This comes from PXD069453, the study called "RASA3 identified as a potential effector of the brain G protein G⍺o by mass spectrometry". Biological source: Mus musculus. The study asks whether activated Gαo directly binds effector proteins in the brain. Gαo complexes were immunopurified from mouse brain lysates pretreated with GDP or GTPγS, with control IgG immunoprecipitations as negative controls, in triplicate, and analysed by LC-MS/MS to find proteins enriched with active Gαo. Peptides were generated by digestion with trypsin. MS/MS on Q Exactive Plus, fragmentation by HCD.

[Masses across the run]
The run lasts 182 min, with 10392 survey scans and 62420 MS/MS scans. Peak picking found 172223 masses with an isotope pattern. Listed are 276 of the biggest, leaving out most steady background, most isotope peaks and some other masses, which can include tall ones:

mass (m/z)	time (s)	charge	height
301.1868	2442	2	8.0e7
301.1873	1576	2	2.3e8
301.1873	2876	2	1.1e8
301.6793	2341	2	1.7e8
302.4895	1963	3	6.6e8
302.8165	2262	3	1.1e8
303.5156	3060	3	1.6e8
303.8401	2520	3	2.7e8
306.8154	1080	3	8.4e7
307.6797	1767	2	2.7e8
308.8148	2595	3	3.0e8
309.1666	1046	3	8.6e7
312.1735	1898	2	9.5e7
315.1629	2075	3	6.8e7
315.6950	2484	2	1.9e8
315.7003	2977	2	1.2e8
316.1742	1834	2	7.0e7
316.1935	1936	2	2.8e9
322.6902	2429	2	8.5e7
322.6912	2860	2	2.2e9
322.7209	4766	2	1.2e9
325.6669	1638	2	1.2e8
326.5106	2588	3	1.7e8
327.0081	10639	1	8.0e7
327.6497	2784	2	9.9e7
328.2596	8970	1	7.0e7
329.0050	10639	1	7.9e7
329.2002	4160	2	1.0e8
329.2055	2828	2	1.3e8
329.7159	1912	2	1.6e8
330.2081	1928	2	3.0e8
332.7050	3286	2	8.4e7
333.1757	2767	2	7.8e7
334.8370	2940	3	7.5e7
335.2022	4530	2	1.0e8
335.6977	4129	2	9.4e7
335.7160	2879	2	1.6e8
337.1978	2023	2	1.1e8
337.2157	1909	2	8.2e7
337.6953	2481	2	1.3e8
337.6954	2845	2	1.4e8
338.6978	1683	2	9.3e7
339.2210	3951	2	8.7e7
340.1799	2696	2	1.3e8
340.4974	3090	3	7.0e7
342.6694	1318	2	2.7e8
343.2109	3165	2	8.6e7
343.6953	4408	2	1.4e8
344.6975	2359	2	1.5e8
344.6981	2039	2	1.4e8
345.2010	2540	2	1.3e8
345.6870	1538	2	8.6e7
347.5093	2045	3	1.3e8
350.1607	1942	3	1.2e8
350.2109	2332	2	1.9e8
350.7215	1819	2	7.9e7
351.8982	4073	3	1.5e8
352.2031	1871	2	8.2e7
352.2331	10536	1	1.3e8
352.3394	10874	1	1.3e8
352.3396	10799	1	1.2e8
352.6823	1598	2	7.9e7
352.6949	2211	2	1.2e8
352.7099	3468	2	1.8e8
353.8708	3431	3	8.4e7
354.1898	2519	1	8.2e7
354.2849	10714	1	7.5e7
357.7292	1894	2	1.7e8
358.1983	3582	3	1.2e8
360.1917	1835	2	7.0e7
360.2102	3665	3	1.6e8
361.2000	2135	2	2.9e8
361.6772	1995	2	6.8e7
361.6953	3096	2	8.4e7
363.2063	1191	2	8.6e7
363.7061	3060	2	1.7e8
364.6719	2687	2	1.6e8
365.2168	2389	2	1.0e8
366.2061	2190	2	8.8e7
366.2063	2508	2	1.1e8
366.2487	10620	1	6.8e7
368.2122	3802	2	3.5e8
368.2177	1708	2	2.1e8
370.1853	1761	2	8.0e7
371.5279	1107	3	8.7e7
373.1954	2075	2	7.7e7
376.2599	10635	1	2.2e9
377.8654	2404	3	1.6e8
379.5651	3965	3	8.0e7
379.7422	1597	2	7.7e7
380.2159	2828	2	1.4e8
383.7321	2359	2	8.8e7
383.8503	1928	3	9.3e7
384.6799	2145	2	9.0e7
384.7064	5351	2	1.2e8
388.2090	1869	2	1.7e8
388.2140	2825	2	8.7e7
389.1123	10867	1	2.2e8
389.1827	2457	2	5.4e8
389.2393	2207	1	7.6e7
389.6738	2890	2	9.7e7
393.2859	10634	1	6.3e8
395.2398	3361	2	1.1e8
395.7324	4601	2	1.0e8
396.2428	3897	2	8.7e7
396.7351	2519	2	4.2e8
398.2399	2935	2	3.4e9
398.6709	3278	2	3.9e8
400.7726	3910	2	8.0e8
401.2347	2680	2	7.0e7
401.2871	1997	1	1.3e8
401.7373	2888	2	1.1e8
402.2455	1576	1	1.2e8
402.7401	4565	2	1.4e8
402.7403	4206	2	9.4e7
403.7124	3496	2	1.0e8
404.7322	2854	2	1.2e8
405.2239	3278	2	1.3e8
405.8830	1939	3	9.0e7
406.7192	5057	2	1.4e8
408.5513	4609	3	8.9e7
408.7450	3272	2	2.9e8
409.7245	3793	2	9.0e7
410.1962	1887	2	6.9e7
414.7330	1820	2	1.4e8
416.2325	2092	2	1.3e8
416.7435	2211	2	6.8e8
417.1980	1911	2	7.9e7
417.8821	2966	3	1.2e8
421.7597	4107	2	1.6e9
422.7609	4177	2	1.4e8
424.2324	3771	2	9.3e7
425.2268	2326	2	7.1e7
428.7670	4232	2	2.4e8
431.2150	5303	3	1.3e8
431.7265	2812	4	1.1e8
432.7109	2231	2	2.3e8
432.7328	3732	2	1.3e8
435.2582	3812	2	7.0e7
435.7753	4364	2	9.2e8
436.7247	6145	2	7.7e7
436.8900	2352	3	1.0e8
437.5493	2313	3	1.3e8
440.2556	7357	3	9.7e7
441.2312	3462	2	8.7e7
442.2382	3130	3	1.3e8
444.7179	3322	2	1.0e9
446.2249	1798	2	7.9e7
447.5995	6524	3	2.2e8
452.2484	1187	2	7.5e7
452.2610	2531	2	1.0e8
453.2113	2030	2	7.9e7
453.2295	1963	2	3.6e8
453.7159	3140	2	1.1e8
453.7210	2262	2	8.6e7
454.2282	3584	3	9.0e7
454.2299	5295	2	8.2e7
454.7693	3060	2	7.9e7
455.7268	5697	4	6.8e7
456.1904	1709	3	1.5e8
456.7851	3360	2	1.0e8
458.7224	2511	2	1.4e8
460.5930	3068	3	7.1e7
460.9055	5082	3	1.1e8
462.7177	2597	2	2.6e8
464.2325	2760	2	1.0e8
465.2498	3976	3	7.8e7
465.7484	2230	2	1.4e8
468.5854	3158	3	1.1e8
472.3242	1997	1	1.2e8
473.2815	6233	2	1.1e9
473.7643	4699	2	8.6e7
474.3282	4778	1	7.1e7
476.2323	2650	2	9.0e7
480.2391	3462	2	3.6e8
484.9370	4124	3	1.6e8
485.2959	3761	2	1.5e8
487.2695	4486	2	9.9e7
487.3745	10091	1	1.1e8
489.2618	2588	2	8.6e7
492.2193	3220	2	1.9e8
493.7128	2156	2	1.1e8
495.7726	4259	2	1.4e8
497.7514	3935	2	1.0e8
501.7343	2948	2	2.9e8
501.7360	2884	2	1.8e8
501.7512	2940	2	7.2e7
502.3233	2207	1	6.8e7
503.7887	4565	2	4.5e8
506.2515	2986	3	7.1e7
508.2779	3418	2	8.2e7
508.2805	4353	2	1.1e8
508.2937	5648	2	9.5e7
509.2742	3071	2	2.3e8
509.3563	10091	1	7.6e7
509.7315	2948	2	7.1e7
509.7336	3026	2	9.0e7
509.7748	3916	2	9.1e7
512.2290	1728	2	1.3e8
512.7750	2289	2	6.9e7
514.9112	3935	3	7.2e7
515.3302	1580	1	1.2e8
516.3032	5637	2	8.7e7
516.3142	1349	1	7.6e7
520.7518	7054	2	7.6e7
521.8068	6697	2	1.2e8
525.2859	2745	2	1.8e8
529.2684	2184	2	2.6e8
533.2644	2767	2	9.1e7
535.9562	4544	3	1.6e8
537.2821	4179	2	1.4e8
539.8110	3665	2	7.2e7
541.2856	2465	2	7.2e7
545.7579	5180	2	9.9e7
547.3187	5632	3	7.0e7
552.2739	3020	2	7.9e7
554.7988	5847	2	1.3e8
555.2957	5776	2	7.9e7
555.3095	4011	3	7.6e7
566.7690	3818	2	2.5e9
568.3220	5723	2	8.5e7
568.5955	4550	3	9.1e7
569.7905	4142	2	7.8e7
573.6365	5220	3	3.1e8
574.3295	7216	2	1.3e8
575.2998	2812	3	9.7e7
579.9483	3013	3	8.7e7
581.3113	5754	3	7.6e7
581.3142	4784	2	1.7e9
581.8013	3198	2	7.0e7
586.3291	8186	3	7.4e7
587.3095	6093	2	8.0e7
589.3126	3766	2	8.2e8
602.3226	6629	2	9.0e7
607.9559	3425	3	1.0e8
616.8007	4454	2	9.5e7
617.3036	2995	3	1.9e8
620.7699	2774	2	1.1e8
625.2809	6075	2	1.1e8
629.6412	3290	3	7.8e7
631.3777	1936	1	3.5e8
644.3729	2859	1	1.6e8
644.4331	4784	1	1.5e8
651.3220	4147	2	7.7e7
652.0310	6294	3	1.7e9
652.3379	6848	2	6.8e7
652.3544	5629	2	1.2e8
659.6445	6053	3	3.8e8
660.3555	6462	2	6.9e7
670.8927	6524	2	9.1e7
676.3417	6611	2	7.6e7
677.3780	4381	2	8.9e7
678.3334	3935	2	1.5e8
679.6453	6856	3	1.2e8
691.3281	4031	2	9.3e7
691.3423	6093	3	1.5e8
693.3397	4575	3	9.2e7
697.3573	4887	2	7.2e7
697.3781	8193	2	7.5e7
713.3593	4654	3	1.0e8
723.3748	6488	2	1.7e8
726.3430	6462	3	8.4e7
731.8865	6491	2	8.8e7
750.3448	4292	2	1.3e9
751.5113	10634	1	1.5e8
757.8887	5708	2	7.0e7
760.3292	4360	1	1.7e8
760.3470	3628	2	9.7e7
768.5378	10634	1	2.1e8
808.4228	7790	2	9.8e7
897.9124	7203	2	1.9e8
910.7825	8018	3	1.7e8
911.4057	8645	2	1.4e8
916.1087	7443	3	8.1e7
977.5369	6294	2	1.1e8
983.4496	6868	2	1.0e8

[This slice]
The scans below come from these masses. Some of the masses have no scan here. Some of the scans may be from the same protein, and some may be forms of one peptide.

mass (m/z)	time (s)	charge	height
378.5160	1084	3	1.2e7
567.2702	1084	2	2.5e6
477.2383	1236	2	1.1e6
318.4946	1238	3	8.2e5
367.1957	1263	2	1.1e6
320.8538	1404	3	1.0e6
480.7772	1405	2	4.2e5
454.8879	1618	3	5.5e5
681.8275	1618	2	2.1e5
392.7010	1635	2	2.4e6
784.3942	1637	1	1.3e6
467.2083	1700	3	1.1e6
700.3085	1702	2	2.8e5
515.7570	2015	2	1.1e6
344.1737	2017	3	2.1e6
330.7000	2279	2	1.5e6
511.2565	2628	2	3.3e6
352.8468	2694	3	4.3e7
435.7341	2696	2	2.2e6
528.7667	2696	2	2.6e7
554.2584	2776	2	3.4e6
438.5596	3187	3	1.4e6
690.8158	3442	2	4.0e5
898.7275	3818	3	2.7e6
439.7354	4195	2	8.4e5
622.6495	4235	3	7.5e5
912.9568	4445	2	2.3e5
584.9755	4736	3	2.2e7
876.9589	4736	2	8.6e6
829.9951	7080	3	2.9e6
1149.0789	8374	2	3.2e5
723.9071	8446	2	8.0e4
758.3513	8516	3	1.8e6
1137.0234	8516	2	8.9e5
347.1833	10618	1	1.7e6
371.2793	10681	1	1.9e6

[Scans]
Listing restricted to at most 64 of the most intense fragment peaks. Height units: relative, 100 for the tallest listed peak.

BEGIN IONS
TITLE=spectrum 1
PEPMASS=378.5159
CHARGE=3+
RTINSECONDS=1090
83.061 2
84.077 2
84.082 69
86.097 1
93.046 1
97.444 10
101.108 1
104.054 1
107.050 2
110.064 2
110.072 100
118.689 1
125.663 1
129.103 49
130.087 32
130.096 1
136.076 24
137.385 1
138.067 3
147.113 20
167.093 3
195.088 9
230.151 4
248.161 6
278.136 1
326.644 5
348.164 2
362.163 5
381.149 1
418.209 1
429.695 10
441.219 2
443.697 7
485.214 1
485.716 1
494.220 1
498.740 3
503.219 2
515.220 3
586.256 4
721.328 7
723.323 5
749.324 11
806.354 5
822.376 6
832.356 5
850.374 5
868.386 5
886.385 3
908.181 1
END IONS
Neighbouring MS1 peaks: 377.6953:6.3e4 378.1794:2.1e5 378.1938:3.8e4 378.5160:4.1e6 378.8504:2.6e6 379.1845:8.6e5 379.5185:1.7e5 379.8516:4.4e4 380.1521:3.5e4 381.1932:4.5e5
Peak identities: 110.072 [H immonium], 84.082 [K-NH3 immonium], 129.103 [y1-H2O+], 130.087 [y1-NH3+], 136.076 [Y immonium], 147.113 [y1+], 195.088 [b2+], 443.697 [b8++], 248.161 [y2+], 723.323 [b7+], 868.386 [b8-H2O+], 326.644 [b6++], 362.163 [b7++], 230.151 [y2-H2O+], 498.740 [y9++], 167.093 [a2+], 886.385 [b8+], 485.716 [b9-H2O++ M+1], 381.149 [b4+], 485.214 [b9-H2O++], 101.108 [K immonium], 494.220 [b9++]
Shortlist:
  HGADRDAYTK (confidence 0.99)

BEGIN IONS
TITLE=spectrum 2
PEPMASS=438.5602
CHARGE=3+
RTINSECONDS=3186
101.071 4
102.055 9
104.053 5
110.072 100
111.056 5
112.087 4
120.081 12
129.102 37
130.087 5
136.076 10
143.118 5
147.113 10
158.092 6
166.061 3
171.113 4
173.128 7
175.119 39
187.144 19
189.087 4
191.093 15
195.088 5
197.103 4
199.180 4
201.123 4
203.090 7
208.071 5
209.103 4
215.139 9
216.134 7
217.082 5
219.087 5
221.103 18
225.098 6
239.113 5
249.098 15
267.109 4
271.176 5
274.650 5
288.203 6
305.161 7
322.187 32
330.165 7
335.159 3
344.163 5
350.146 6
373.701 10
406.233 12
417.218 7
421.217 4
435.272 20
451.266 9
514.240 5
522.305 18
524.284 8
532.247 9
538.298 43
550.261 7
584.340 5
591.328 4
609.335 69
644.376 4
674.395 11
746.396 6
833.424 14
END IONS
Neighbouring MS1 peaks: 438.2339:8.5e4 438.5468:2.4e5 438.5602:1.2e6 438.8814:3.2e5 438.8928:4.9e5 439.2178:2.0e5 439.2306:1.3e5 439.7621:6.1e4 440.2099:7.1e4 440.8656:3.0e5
Peak identities: 110.072 [H immonium], 609.335 [y5+], 538.298 [y4+], 175.119 [y1+], 187.144 [internal TL-CO], 249.098 [b2-H2O+], 833.424 [y7+], 136.076 [Y immonium], 373.701 [y6++], 102.055 [a1+], 215.139 [internal TL], 451.266 [y3+], 524.284 [y9++], 417.218 [y7++], 173.128 [internal LS-CO], 550.261 [b5-H2O+], 225.098 [internal SH], 158.092 [y1-NH3+], 746.396 [y6+], 288.203 [y2+], 350.146 [b3-H2O+], 344.163 [b6-H2O++], 239.113 [a2+], 271.176 [y2-NH3+], 591.328 [y5-H2O+], 197.103 [internal SH-CO], 112.087 [R-NH3 immonium], 267.109 [b2+], 201.123 [internal LS], 209.103 [internal HA]
Shortlist:
  (ac)-SHTLSHASYLR (confidence 0.90)

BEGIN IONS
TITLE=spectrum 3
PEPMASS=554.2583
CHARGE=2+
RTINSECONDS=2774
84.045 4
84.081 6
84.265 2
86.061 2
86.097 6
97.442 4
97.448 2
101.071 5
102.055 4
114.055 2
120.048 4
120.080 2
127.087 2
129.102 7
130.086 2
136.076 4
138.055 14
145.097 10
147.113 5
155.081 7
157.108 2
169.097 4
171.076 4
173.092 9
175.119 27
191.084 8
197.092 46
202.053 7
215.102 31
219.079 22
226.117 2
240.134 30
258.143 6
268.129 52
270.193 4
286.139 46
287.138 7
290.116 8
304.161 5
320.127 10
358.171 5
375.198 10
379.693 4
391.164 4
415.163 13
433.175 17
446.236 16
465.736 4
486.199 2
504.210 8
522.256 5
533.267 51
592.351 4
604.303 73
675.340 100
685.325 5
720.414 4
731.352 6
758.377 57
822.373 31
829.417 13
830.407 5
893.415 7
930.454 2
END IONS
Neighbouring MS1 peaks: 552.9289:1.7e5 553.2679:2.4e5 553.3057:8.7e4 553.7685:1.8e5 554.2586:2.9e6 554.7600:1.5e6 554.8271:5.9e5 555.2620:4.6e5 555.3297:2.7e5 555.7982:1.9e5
Peak identities: 675.340 [y7+], 604.303 [y6+], 758.377 [y8-CH4SO+], 268.129 [b3-H2O+], 533.267 [y5+], 197.092 [b2-H2O+], 286.139 [b3+], 822.373 [y8+], 215.102 [b2+], 175.119 [y1+], 219.079 [internal AM(ox)], 433.175 [b4+], 446.236 [y4+], 415.163 [b4-H2O+], 829.417 [y9-CH4SO+], 375.198 [y3+], 145.097 [internal TA-CO], 320.127 [internal TAM(ox)], 173.092 [internal TA], 191.084 [internal AM(ox)-CO], 290.116 [internal AM(ox)A], 504.210 [b5+], 155.081 [internal TA-H2O], 893.415 [y9+], 258.143 [a3+], 358.171 [y3-NH3+], 304.161 [y2+], 522.256 [p-CH4SO++], 84.045 [E-H2O immonium], 102.055 [E immonium], 391.164 [internal TAM(ox)A], 86.061 [a1+], 114.055 [b1+], 486.199 [b5-H2O+], 157.108 [y1-H2O+]
Shortlist:
  (ac)-ATAM(ox)AASAAER (confidence 0.99)

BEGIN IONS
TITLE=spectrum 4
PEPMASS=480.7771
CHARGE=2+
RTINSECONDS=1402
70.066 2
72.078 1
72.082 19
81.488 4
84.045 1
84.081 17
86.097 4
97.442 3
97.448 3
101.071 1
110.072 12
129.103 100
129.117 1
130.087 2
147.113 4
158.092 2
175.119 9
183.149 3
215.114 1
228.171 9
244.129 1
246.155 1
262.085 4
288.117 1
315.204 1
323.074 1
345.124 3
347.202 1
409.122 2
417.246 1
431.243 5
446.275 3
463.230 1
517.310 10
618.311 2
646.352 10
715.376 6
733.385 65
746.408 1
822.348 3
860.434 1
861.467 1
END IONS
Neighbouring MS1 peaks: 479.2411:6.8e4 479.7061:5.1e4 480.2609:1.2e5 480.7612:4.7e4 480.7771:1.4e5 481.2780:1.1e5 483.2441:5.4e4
Peak identities: 733.385 [y7+], 72.082 [V immonium], 84.081 [K-NH3 immonium], 646.352 [y6+], 517.310 [y5+], 228.171 [b2+], 175.119 [y1+], 715.376 [y7-H2O+], 431.243 [y8++], 446.275 [y4+], 158.092 [y1-NH3+], 315.204 [b3+], 84.045 [E-H2O immonium], 347.202 [y3+], 246.155 [y2+], 288.117 [internal SEA]
Shortlist:
  VKSEAVTAR (confidence 0.99)

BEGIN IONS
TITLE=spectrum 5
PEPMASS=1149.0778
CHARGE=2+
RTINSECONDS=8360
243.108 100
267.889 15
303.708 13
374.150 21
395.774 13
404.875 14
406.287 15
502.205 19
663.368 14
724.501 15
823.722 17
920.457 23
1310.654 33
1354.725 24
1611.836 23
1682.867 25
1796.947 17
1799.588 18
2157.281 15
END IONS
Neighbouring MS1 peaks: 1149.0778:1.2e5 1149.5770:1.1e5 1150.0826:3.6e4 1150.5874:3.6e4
Peak identities: 243.108 [b2+], 1310.654 [y12+], 1682.867 [y16+], 920.457 [y9+], 1611.836 [y15+], 374.150 [b3+], 502.205 [b4+], 663.368 [y6+]
Shortlist:
  NQMQIASTLLNYGAETNTVTK (confidence 0.90)

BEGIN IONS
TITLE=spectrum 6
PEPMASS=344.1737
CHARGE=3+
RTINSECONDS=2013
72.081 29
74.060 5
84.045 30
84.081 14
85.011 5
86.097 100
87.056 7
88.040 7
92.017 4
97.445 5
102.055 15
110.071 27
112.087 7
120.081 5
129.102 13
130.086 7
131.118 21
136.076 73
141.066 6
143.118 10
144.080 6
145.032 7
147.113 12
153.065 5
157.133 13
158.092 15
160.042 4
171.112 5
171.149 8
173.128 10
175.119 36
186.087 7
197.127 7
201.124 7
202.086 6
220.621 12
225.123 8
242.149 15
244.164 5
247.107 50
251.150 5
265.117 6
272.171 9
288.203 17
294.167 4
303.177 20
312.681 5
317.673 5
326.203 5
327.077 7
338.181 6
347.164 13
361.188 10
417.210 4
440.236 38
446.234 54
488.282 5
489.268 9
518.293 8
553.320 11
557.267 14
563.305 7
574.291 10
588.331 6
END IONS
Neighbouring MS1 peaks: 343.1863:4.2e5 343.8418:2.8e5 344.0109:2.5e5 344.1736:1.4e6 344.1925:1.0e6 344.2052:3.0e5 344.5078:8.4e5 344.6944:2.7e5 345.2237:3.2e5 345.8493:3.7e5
Peak identities: 86.097 [L/I immonium], 136.076 [Y immonium], 440.236 [y3+], 175.119 [y1+], 84.045 [E-H2O immonium], 110.071 [H immonium], 303.177 [y2+], 102.055 [a1+], 158.092 [y1-NH3+], 220.621 [y3++], 553.320 [y4+], 361.188 [y6-NH3++], 112.087 [R-NH3 immonium], 87.056 [N immonium], 186.087 [internal NA], 265.117 [a2+], 312.681 [y5++], 251.150 [internal LH]
Shortlist:
  EYNALHQR (confidence 0.99)

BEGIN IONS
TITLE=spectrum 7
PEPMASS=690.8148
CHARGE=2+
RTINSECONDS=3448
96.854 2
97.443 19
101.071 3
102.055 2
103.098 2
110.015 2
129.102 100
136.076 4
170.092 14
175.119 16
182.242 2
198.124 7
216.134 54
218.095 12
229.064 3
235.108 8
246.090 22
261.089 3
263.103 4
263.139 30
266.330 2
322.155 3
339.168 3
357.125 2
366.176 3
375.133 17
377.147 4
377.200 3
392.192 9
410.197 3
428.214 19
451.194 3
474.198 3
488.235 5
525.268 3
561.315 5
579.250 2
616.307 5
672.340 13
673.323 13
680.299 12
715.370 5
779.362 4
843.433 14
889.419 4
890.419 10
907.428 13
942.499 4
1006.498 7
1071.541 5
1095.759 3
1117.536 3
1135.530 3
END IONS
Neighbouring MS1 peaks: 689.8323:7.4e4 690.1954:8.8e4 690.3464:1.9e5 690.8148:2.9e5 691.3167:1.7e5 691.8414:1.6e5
Peak identities: 246.090 [b2+], 375.133 [b3+], 175.119 [y1+], 843.433 [y7-CH4SO+], 907.428 [y7+], 680.299 [y5+], 218.095 [a2+], 890.419 [y7-NH3+], 1006.498 [y8+], 1071.541 [y9-CH4SO+], 616.307 [y5-CH4SO+], 715.370 [y6-CH4SO+], 889.419 [y7-H2O+], 942.499 [y8-CH4SO+], 779.362 [y6+], 1135.530 [y9+], 322.155 [y2+], 474.198 [b4+], 1117.536 [y9-H2O+], 101.071 [Q immonium], 229.064 [b2-NH3+], 451.194 [y3+], 102.055 [E immonium], 357.125 [b3-H2O+], 579.250 [y4+]
Shortlist:
  NMEVQVTQEM(ox)R (confidence 0.99)

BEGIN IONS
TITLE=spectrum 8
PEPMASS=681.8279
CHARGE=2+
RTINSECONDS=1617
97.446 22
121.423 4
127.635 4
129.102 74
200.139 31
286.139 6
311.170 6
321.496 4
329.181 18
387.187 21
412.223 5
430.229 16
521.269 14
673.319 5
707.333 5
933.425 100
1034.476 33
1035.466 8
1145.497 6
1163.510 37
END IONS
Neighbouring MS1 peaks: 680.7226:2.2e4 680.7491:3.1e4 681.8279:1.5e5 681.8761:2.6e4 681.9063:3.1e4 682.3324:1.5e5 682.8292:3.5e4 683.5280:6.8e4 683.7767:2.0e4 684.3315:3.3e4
Peak identities: 933.425 [y9+], 1163.510 [y11+], 1034.476 [y10+], 200.139 [b2+], 329.181 [b3+], 430.229 [b4+], 521.269 [y5+], 1145.497 [y11-H2O+], 311.170 [b3-H2O+], 707.333 [y7+], 412.223 [b4-H2O+], 673.319 [p-NH3++]
Shortlist:
  AKETPEADATSSR (confidence 0.90)

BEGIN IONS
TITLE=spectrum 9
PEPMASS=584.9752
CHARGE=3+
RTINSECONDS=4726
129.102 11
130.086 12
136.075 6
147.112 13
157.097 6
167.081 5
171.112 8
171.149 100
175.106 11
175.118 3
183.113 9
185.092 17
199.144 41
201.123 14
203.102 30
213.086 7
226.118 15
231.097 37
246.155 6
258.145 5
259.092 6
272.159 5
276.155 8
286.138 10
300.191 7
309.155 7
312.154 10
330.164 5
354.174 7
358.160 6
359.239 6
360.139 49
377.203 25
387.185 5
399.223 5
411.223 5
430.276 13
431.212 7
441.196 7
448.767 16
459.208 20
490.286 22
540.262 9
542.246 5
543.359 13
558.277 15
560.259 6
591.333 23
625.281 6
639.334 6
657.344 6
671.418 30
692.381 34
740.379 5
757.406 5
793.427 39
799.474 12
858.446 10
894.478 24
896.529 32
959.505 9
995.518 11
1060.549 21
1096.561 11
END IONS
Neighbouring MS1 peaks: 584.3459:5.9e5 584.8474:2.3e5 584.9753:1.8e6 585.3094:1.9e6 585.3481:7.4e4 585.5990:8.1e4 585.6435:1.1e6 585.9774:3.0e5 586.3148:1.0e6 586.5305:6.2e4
Peak identities: 171.149 [a2+], 360.139 [internal TEE], 199.144 [b2+], 793.427 [y7+], 231.097 [internal TE], 692.381 [y6+], 203.102 [internal TT], 377.203 [y3+], 894.478 [y8+], 591.333 [y5+], 490.286 [y4+], 459.208 [internal VTEE], 185.092 [internal TT-H2O], 558.277 [b5+], 201.123 [internal VT], 147.112 [y1+], 130.086 [y1-NH3+], 175.106 [internal TT-CO], 129.102 [y1-H2O+], 1096.561 [y10+], 995.518 [y9+], 312.154 [internal VTE-H2O], 540.262 [b5-H2O+], 183.113 [internal VT-H2O], 276.155 [y2+], 213.086 [internal TE-H2O], 300.191 [b3+], 431.212 [internal EVTT], 259.092 [internal EE], 657.344 [b6+], 358.160 [internal EEV], 639.334 [b6-H2O+], 258.145 [y2-H2O+], 740.379 [b7-H2O+], 411.223 [b4-H2O+], 330.164 [internal VTE]
Shortlist:
  VVTEEVTTTTTTITEK (confidence 0.99)

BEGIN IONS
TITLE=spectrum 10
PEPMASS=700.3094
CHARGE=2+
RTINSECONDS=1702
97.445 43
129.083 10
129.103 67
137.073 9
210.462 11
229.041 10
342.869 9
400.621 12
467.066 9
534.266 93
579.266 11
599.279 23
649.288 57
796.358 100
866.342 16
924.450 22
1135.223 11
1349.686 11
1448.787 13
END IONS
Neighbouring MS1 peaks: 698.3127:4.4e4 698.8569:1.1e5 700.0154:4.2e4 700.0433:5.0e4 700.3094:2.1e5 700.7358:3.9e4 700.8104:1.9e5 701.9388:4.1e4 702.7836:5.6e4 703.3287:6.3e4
Peak identities: 796.358 [y7+], 534.266 [y5+], 649.288 [y6+], 599.279 [y11++], 924.450 [y8+], 866.342 [b8+]
Shortlist:
  SDSGEKFN(deam)GSSQR (confidence 0.90)

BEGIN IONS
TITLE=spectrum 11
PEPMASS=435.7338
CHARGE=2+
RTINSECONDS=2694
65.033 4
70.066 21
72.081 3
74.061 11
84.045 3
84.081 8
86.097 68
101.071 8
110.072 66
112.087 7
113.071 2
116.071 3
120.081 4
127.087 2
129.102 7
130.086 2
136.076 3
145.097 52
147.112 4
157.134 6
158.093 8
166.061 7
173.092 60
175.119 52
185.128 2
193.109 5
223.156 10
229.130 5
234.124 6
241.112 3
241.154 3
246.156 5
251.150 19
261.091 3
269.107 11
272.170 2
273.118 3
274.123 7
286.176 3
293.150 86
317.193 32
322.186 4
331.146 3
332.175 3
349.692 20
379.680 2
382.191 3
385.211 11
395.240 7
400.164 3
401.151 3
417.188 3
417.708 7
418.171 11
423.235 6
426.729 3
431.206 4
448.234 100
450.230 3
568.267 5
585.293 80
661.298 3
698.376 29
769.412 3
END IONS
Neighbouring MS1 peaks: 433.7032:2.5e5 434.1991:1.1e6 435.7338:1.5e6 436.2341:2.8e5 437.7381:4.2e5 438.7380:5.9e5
Peak identities: 448.234 [y4+], 293.150 [y5++], 585.293 [y5+], 86.097 [L/I immonium], 110.072 [H immonium], 173.092 [b2+], 145.097 [a2+], 175.119 [y1+], 317.193 [y3+], 698.376 [y6+], 349.692 [y6++], 251.150 [internal LH], 385.211 [y7++], 74.061 [a1+], 269.107 [internal HM], 223.156 [internal LH-CO], 158.093 [y1-NH3+], 395.240 [a4+], 274.123 [internal MAA], 112.087 [R-NH3 immonium], 423.235 [b4+], 157.134 [internal AL-CO], 229.130 [y2-NH3+], 246.156 [y2+], 568.267 [y5-NH3+], 431.206 [y4-NH3+], 322.186 [internal ALH], 382.191 [internal LHM], 426.729 [p-H2O++], 241.112 [internal HM-CO], 769.412 [y7+], 286.176 [b3+], 185.128 [internal AL]
Shortlist:
  TALHMAAR (confidence 0.99)

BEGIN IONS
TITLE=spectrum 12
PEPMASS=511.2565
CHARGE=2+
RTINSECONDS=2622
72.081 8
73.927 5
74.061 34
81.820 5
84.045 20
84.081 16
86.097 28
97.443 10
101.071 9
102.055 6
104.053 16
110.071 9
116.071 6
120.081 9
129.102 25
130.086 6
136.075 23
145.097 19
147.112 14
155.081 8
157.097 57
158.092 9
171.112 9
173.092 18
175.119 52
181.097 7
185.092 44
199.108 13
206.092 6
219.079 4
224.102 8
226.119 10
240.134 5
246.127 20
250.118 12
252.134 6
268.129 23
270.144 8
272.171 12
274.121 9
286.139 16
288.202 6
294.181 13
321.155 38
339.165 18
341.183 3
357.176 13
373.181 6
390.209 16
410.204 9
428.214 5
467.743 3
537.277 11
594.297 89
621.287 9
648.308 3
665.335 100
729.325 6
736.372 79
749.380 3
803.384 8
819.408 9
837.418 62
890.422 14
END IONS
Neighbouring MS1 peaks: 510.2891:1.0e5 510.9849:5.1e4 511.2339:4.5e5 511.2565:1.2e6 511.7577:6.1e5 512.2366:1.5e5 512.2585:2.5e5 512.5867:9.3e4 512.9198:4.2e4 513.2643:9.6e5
Peak identities: 665.335 [y6+], 594.297 [y5+], 736.372 [y7+], 837.418 [y8+], 157.097 [a2+], 175.119 [y1+], 185.092 [b2+], 74.061 [T immonium], 268.129 [b3-H2O+], 84.045 [Q-NH3 immonium], 145.097 [internal TA-CO], 339.165 [b4-H2O+], 173.092 [internal TA], 286.139 [b3+], 390.209 [y3+], 199.108 [internal PT], 357.176 [b4+], 537.277 [y4+], 819.408 [y8-H2O+], 410.204 [b5-H2O+], 120.081 [F immonium], 158.092 [y1-NH3+], 101.071 [Q immonium], 171.112 [internal PT-CO], 155.081 [internal TA-H2O], 270.144 [internal PTA], 181.097 [internal PT-H2O], 252.134 [internal PTA-H2O], 373.181 [y3-NH3+], 428.214 [b5+], 341.183 [internal PTAA], 467.743 [y9++], 648.308 [y6-NH3+]
Shortlist:
  SPTAAGFSQR (confidence 0.99)

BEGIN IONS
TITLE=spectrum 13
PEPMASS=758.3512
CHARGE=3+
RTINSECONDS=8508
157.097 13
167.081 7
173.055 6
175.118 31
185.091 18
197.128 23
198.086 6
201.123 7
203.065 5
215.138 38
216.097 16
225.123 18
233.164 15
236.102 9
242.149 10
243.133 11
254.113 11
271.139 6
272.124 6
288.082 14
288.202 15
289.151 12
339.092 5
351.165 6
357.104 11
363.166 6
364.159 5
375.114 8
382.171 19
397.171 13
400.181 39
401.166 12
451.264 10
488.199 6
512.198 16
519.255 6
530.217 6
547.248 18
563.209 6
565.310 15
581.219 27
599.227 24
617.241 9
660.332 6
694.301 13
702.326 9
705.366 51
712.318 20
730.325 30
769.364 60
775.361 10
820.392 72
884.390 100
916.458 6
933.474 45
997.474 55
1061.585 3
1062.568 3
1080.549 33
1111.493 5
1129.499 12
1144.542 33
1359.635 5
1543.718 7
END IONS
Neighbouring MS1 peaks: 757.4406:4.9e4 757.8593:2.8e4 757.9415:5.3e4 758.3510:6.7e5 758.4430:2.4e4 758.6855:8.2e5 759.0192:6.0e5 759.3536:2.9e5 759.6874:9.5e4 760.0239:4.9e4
Peak identities: 884.390 [y7+], 820.392 [y14-NH3++], 769.364 [y6+], 997.474 [y8+], 705.366 [y6-CH4SO+], 933.474 [y8-CH4SO+], 400.181 [internal PSSQ], 215.138 [a2+], 1144.542 [y9+], 1080.549 [y9-CH4SO+], 175.118 [y1+], 730.325 [b7+], 599.227 [b6-H2O+], 712.318 [b7-H2O+], 547.248 [internal PSSQF], 185.091 [internal PS], 225.123 [b2-H2O+], 216.097 [internal SQ], 512.198 [b5-H2O+], 565.310 [y4+], 288.202 [y2+], 288.082 [internal GDD], 397.171 [b4-H2O+], 157.097 [internal PS-CO], 401.166 [internal LGDD], 1129.499 [b11+], 243.133 [b2+], 254.113 [internal PSS-H2O], 451.264 [y3+], 617.241 [b6+], 702.326 [a7+], 375.114 [internal GDDS], 167.081 [internal PS-H2O], 201.123 [internal SL], 1543.718 [y13+], 272.124 [internal PSS], 198.086 [internal SQ-H2O], 363.166 [internal SQF], 173.055 [internal GD], 660.332 [internal PSSQFL], 1359.635 [y11+], 1111.493 [b11-H2O+], 203.065 [internal DS]
Shortlist:
  ELGDDSLPSSQFLDGM(ox)NYLR (confidence 0.99)

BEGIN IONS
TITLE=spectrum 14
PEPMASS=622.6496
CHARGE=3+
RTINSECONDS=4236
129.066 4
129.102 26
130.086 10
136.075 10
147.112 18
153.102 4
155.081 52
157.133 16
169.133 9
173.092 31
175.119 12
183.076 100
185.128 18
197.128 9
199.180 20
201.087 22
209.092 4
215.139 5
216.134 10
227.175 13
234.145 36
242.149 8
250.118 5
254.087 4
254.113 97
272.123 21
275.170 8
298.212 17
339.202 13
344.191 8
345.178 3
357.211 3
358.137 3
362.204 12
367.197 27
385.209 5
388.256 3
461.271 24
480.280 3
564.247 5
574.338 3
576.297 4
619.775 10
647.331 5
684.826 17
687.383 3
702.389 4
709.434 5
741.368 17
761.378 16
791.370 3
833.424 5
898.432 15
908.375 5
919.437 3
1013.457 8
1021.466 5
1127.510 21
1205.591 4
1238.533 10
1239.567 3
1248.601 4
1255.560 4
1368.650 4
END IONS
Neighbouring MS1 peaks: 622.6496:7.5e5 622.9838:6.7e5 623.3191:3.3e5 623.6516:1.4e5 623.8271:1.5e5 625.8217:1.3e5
Peak identities: 183.076 [b2-H2O+], 254.113 [b3-H2O+], 234.145 [y2+], 173.092 [a2+], 367.197 [b4-H2O+], 129.102 [y1-H2O+], 461.271 [y4+], 201.087 [b2+], 272.123 [b3+], 1127.510 [y10+], 199.180 [internal LL-CO], 147.112 [y1+], 185.128 [internal AL], 741.368 [y13++], 298.212 [internal ALL], 684.826 [y12++], 157.133 [internal AL-CO], 761.378 [y7+], 898.432 [y8+], 227.175 [internal LL], 362.204 [y3+], 619.775 [y11-NH3++], 130.086 [y1-NH3+], 1238.533 [y11-NH3+], 216.134 [y2-H2O+], 344.191 [y3-H2O+], 242.149 [internal LQ], 1013.457 [y9+], 833.424 [y15++], 385.209 [b4+], 647.331 [y6+], 576.297 [y5+], 1255.560 [y11+], 1368.650 [y12+], 480.280 [b5-H2O+], 358.137 [internal QND], 345.178 [y3-NH3+], 357.211 [a4+]
Shortlist:
  (ac)-SAALLLQNDHNADVQSK (confidence 0.80)

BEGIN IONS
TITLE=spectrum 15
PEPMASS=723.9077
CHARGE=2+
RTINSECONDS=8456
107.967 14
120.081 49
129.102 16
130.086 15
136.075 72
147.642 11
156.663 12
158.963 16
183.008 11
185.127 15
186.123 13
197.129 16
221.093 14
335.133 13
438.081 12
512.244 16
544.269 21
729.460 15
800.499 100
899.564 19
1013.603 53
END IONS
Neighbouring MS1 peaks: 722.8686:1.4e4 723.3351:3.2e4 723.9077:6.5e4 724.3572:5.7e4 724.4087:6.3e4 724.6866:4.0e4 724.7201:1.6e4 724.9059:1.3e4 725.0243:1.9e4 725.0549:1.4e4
Peak identities: 800.499 [y7+], 136.075 [Y immonium], 1013.603 [y9+], 899.564 [y8+], 729.460 [y6+], 221.093 [b2+], 335.133 [b3+]
Shortlist:
  YGNVNVATLLLNR (confidence 0.99)

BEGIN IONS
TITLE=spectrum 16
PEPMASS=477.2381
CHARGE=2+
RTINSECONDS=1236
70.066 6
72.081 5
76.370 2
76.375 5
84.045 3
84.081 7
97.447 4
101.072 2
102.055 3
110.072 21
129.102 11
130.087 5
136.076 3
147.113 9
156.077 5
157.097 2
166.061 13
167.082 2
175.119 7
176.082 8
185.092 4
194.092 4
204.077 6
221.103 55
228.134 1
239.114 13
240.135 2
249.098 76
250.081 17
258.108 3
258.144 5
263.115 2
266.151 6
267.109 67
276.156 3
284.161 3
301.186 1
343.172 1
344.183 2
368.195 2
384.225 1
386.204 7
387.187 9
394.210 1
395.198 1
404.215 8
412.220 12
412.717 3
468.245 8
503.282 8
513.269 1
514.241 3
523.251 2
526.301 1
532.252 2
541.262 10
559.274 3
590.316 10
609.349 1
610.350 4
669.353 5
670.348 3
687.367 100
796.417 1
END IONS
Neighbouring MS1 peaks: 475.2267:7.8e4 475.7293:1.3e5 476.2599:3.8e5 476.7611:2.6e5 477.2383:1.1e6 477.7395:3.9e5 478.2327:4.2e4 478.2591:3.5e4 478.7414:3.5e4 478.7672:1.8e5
Peak identities: 687.367 [y6+], 249.098 [b2-H2O+], 267.109 [b2+], 110.072 [H immonium], 239.114 [a2+], 412.220 [internal PSVQ], 129.102 [y1-H2O+], 541.262 [internal PSVQE], 590.316 [y5+], 147.113 [y1+], 387.187 [y3-NH3+], 404.215 [y3+], 503.282 [y4+], 84.081 [K-NH3 immonium], 386.204 [y3-H2O+], 70.066 [P immonium], 266.151 [internal PSV-H2O], 669.353 [y6-H2O+], 130.087 [y1-NH3+], 72.081 [V immonium], 258.144 [y2-H2O+], 185.092 [internal PS], 276.156 [y2+], 284.161 [internal PSV], 258.108 [internal QE], 84.045 [E-H2O immonium], 670.348 [y6-NH3+], 412.717 [y7++], 102.055 [a1+], 532.252 [b5-H2O+], 157.097 [internal PS-CO], 101.072 [Q immonium], 167.082 [internal PS-H2O], 228.134 [internal VQ]
Shortlist:
  EHPSVQEK (confidence 0.99)

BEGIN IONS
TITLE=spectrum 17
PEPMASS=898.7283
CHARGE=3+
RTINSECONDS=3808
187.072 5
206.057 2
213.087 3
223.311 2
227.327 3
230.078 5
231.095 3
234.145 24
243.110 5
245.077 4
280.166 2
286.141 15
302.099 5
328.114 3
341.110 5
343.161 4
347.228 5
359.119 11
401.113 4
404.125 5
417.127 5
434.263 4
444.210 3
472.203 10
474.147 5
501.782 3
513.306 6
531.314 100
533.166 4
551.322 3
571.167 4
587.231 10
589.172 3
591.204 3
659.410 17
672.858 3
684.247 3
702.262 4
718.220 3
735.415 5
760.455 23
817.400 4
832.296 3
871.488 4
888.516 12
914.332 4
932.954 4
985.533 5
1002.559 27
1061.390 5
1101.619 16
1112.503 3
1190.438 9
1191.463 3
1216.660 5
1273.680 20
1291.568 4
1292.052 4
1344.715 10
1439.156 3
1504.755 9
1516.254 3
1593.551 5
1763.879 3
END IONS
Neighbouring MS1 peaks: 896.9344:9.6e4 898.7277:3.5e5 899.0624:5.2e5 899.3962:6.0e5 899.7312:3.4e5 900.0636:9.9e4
Peak identities: 531.314 [y5+], 1002.559 [y9+], 234.145 [y2+], 760.455 [y7+], 1273.680 [y12+], 659.410 [y6+], 1101.619 [y10+], 286.141 [b3+], 888.516 [y8+], 359.119 [internal GDGE], 1344.715 [y13+], 472.203 [b5+], 587.231 [b6+], 1190.438 [b11+], 1504.755 [y14+], 513.306 [y5-H2O+], 1061.390 [b10+], 347.228 [y3+], 230.078 [internal GDG], 302.099 [internal DGE], 404.125 [internal C(cam)AGD], 1216.660 [y11+], 985.533 [y9-NH3+], 243.110 [internal NQ], 187.072 [internal GE], 1593.551 [b15+], 417.127 [internal DGED], 343.161 [b4+], 817.400 [y15++], 702.262 [b7+], 914.332 [b9-H2O+], 245.077 [internal ED], 434.263 [y4+], 871.488 [y8-NH3+], 444.210 [a5+], 672.858 [y13++], 684.247 [b7-H2O+], 501.782 [y9++], 551.322 [y10++]
Shortlist:
  IGDGEDDETEEC(cam)AGDVNQTKPSLSK (confidence 0.99)

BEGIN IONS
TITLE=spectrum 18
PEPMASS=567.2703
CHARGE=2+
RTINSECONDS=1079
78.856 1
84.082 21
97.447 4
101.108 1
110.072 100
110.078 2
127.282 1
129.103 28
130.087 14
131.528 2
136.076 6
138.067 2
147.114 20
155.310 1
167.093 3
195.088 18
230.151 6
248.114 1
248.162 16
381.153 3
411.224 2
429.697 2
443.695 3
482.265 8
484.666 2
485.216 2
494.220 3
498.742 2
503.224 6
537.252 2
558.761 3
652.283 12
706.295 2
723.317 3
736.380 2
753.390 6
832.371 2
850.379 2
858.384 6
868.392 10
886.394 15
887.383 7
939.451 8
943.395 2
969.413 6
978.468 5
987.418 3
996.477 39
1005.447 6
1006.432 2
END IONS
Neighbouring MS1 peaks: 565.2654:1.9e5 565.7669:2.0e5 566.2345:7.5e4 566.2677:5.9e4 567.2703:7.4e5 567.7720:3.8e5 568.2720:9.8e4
The same neutral mass as scan 1, in a different charge state and at about the same time. Shared peaks include scan 1's b4+, b7+, b8+, b8++, b9++, y1+, y2+ and y9++.
Peak identities: 110.072 [H immonium], 996.477 [y9+], 129.103 [y1-H2O+], 84.082 [K-NH3 immonium], 147.114 [y1+], 195.088 [b2+], 248.162 [y2+], 886.394 [b8+], 130.087 [y1-NH3+], 652.283 [b6+], 939.451 [y8+], 482.265 [y4+], 136.076 [Y immonium], 858.384 [a8+], 230.151 [y2-H2O+], 753.390 [y6+], 969.413 [b9-H2O+], 978.468 [y9-H2O+], 987.418 [b9+], 443.695 [b8++], 381.153 [b4+], 723.317 [b7+], 167.093 [a2+], 558.761 [p-NH3++], 494.220 [b9++], 411.224 [y3+], 485.216 [b9-H2O++], 706.295 [b7-NH3+], 498.742 [y9++], 537.252 [b5+], 101.108 [K immonium], 248.114 [b3-H2O+]
Shortlist:
  HGADRDAYTK (confidence 0.99)

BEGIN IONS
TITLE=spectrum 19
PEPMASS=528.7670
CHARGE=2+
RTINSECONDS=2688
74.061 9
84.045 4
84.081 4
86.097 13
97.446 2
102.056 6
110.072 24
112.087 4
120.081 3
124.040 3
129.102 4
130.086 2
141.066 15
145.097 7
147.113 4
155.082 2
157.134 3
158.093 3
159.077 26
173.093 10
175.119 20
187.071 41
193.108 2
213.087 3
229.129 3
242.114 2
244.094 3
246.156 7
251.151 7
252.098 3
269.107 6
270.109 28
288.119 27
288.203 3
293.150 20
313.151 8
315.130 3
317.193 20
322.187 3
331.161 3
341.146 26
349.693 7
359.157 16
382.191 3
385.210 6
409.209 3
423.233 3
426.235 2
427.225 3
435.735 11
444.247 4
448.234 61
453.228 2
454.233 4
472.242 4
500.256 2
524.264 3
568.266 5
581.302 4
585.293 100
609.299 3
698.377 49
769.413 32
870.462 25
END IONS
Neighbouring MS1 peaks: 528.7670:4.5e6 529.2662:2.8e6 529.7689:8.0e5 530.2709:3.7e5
Relative to scan 11, the neutral mass is about 186.07 Da heavier. The two peak together, so the shorter may have broken off the longer in the ion source. Recurring here: scan 11's y3+, y4+, y5+, y5++, y6+, y6++, y7+ and y7++. Moved by the same mass: that scan's b2+ to 359.157 (b4+ here), b3+ to 472.242 (b5+ here), b4+ to 609.299 (b6+ here).
Peak identities: 585.293 [y5+], 448.234 [y4+], 698.377 [y6+], 187.071 [b2+], 769.413 [y7+], 270.109 [b3-H2O+], 288.119 [b3+], 341.146 [b4-H2O+], 159.077 [a2+], 870.462 [y8+], 110.072 [H immonium], 175.119 [y1+], 293.150 [y5++], 317.193 [y3+], 359.157 [b4+], 86.097 [L/I immonium], 435.735 [y8++], 173.093 [internal TA], 74.061 [T immonium], 251.151 [internal LH], 349.693 [y6++], 246.156 [y2+], 145.097 [internal TA-CO], 385.210 [y7++], 269.107 [internal HM], 102.056 [E immonium], 568.266 [y5-NH3+], 84.045 [E-H2O immonium], 581.302 [a6+], 112.087 [R-NH3 immonium], 472.242 [b5+], 454.233 [b5-H2O+], 444.247 [a5+], 322.187 [internal ALH], 382.191 [internal LHM], 331.161 [a4+], 423.233 [internal TALH], 158.093 [y1-NH3+], 609.299 [b6+], 229.129 [y2-NH3+], 427.225 [y8-NH3++], 453.228 [internal ALHM], 155.082 [internal TA-H2O], 500.256 [y9++]
Shortlist:
  GETALHMAAR (confidence 0.99)

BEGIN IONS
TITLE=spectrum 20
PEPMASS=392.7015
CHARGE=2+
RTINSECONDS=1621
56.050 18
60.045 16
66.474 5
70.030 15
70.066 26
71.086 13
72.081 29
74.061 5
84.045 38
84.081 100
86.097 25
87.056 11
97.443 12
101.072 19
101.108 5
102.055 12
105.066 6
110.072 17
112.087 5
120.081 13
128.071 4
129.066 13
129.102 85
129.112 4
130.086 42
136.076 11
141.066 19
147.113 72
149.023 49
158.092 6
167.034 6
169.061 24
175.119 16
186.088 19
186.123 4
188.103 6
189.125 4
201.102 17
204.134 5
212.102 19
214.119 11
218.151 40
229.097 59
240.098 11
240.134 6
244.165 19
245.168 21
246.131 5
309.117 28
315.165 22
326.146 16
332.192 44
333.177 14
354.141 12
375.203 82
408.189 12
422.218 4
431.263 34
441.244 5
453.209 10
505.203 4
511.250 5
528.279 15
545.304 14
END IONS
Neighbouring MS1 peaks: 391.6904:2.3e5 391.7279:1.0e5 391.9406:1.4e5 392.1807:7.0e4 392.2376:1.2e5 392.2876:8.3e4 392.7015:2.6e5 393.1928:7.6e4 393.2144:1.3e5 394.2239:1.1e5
Peak identities: 84.081 [K-NH3 immonium], 129.102 [y1-H2O+], 147.113 [y1+], 332.192 [y3+], 130.086 [y1-NH3+], 218.151 [y2+], 84.045 [a1+], 431.263 [y4+], 72.081 [V immonium], 169.061 [b2+], 315.165 [y3-NH3+], 141.066 [a2+], 212.102 [a3+], 101.072 [Q immonium], 326.146 [a4+], 528.279 [y5-NH3+], 545.304 [y5+], 354.141 [b4+], 240.098 [b3+], 87.056 [N immonium], 453.209 [b5+], 101.108 [K immonium]
Shortlist:
  (pyro)-QGANVNAK (confidence 0.99)

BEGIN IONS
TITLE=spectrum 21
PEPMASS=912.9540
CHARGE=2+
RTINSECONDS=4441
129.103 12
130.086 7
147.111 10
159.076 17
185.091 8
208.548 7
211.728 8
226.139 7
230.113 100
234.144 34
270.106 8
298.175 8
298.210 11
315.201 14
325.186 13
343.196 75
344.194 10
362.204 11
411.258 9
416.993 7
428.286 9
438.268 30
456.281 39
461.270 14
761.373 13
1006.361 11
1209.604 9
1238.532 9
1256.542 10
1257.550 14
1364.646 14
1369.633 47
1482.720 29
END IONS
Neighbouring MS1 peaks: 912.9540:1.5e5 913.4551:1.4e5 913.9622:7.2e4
Peak identities: 230.113 [b3+], 343.196 [b4+], 1369.633 [y12+], 456.281 [b5+], 234.144 [y2+], 438.268 [b5-H2O+], 1482.720 [y13+], 159.076 [b2+], 315.201 [a4+], 1257.550 [y11+ M+1], 461.270 [y4+], 1364.646 [b13+], 325.186 [b4-H2O+], 761.373 [y7+], 129.103 [y1-H2O+], 298.210 [internal ALL], 362.204 [y3+], 1256.542 [y11+], 147.111 [y1+], 344.194 [y3-H2O+], 428.286 [a5+], 1238.532 [y11-H2O+], 130.086 [y1-NH3+]
Shortlist:
  SAALLLQN(deam)DHNADVQSK (confidence 0.50)
  SAALLLQ(deam)NDHNADVQSK (confidence 0.45)
Too few site-determining ions to place the modification firmly.

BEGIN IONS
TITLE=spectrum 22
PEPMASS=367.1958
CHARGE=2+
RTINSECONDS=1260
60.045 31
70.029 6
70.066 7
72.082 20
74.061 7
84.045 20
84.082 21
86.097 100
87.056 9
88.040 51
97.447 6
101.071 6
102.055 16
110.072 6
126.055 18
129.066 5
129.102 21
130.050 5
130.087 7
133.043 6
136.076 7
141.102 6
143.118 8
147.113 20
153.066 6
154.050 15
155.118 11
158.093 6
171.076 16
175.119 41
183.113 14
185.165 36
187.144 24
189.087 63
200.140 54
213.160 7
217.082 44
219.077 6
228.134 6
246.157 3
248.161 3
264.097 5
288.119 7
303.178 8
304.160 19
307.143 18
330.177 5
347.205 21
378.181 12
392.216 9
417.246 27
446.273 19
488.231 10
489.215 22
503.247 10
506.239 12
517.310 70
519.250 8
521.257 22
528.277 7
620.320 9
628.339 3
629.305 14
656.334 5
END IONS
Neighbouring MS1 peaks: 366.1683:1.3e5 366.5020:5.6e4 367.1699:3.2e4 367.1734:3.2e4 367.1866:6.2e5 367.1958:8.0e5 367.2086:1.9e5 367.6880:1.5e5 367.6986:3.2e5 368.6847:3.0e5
Relative to scan 4, this peptide measures about 227.16 Da lighter. Recurring here: that scan's y1+, y2+, y3+, y4+ and y5+.
Peak identities: 517.310 [y5+], 189.087 [a2+], 217.082 [b2+], 175.119 [y1+], 60.045 [a1+], 347.205 [y3+], 72.082 [V immonium], 84.045 [E-H2O immonium], 446.273 [y4+], 102.055 [E immonium], 488.231 [b5+], 288.119 [b3+], 74.061 [T immonium], 158.093 [y1-NH3+], 330.177 [y3-NH3+], 628.339 [y6-H2O+], 246.157 [y2+]
Shortlist:
  SEAVTAR (confidence 0.99)

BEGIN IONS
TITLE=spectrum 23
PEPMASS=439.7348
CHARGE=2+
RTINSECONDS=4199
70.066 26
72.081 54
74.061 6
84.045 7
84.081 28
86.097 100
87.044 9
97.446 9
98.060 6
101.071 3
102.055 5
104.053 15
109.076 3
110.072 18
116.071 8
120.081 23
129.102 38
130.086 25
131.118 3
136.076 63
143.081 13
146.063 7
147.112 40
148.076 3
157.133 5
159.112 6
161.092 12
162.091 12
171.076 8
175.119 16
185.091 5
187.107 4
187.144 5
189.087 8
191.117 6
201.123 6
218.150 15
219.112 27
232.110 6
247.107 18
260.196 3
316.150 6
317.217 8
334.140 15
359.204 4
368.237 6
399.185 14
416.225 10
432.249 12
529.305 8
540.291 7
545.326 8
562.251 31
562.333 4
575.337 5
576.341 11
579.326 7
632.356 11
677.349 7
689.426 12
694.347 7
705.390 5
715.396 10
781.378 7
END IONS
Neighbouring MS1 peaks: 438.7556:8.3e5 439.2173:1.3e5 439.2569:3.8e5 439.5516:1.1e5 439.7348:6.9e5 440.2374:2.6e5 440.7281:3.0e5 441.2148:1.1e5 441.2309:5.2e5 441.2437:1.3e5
Peak identities: 86.097 [L/I immonium], 136.076 [Y immonium], 72.081 [V immonium], 147.112 [y1+], 129.102 [y1-H2O+], 562.251 [b5+], 84.081 [K-NH3 immonium], 219.112 [a2+], 130.086 [y1-NH3+], 247.107 [b2+], 334.140 [b3+], 218.150 [y2+], 162.091 [a1+], 432.249 [y4+], 632.356 [y6+], 545.326 [y5+], 317.217 [y3+], 316.150 [internal SLD], 201.123 [y2-NH3+]
Shortlist:
  (+26)-YGSLDVAK (confidence 0.80)

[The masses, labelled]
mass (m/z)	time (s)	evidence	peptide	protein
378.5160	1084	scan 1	HGADRDAYTK	Ank2
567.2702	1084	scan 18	HGADRDAYTK	Ank2
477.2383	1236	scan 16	EHPSVQEK	Mapk8ip3
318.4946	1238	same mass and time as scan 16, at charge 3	EHPSVQEK	Mapk8ip3
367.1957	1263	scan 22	SEAVTAR	Mapk8ip3
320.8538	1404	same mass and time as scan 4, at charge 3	VKSEAVTAR	Mapk8ip3
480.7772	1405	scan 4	VKSEAVTAR	Mapk8ip3
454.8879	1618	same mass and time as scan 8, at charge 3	AKETPEADATSSR	Mapk8ip3
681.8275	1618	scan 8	AKETPEADATSSR	Mapk8ip3
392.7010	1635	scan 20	(pyro)-QGANVNAK	Ank2
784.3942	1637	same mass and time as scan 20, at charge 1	(pyro)-QGANVNAK	Ank2
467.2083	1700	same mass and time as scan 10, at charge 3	SDSGEKFN(deam)GSSQR	Ank2
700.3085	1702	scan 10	SDSGEKFN(deam)GSSQR	Ank2
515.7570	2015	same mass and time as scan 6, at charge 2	EYNALHQR	Mapk8ip3 (or a close relative)
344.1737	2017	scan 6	EYNALHQR	Mapk8ip3 (or a close relative)
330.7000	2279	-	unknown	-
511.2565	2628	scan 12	SPTAAGFSQR	Mapk8ip3
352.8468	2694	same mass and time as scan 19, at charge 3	GETALHMAAR	Ank2 (or a close relative)
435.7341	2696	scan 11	TALHMAAR	Ank2 (or a close relative)
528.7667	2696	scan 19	GETALHMAAR	Ank2 (or a close relative)
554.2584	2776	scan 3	(ac)-ATAM(ox)AASAAER	Rogdi
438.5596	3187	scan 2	(ac)-SHTLSHASYLR	Ank2
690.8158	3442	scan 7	NMEVQVTQEM(ox)R	Mapk8ip3
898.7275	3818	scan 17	IGDGEDDETEEC(cam)AGDVNQTKPSLSK	Mapk8ip3
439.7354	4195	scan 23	(+26)-YGSLDVAK (uncertain)	Ank2, if the peptide is right
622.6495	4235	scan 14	(ac)-SAALLLQNDHNADVQSK (uncertain)	Ank2, if the peptide is right
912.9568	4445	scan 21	SAALLLQN(deam)DHNADVQSK (site uncertain)	Ank2
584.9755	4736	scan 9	VVTEEVTTTTTTITEK	Ank2
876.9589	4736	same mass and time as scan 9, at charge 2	VVTEEVTTTTTTITEK	Ank2
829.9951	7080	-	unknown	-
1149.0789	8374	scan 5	NQMQIASTLLNYGAETNTVTK	Ank2
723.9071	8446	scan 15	YGNVNVATLLLNR	Ank2
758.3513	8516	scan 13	ELGDDSLPSSQFLDGM(ox)NYLR	Ank2
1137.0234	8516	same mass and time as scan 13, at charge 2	ELGDDSLPSSQFLDGM(ox)NYLR	Ank2
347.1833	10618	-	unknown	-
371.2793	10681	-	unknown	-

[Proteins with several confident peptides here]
- Scans 1, 2, 5, 9, 10, 11, 13, 15, 18, 19, 20 and 21: 11 peptides of Ankyrin-2 (Ank2, Q8C8R3). These scans cover residues 10-22, 207-223, 243-255, 464-473, 640-660, 717-726, 750-757, 815-830, 869-888 and 907-917 of its 3898 residues. 2 of the peptides could also come from a close relative. Scans 14 and 23 may belong here too.
- Scans 4, 6, 7, 8, 12, 16, 17 and 22: 8 peptides of C-Jun-amino-terminal kinase-interacting protein 3 (Mapk8ip3, Q9ESN9). These scans cover residues 160-167, 317-327, 487-495, 561-568, 603-612, 761-773 and 1297-1321 of its 1337 residues. 1 of the peptides could also come from a close relative.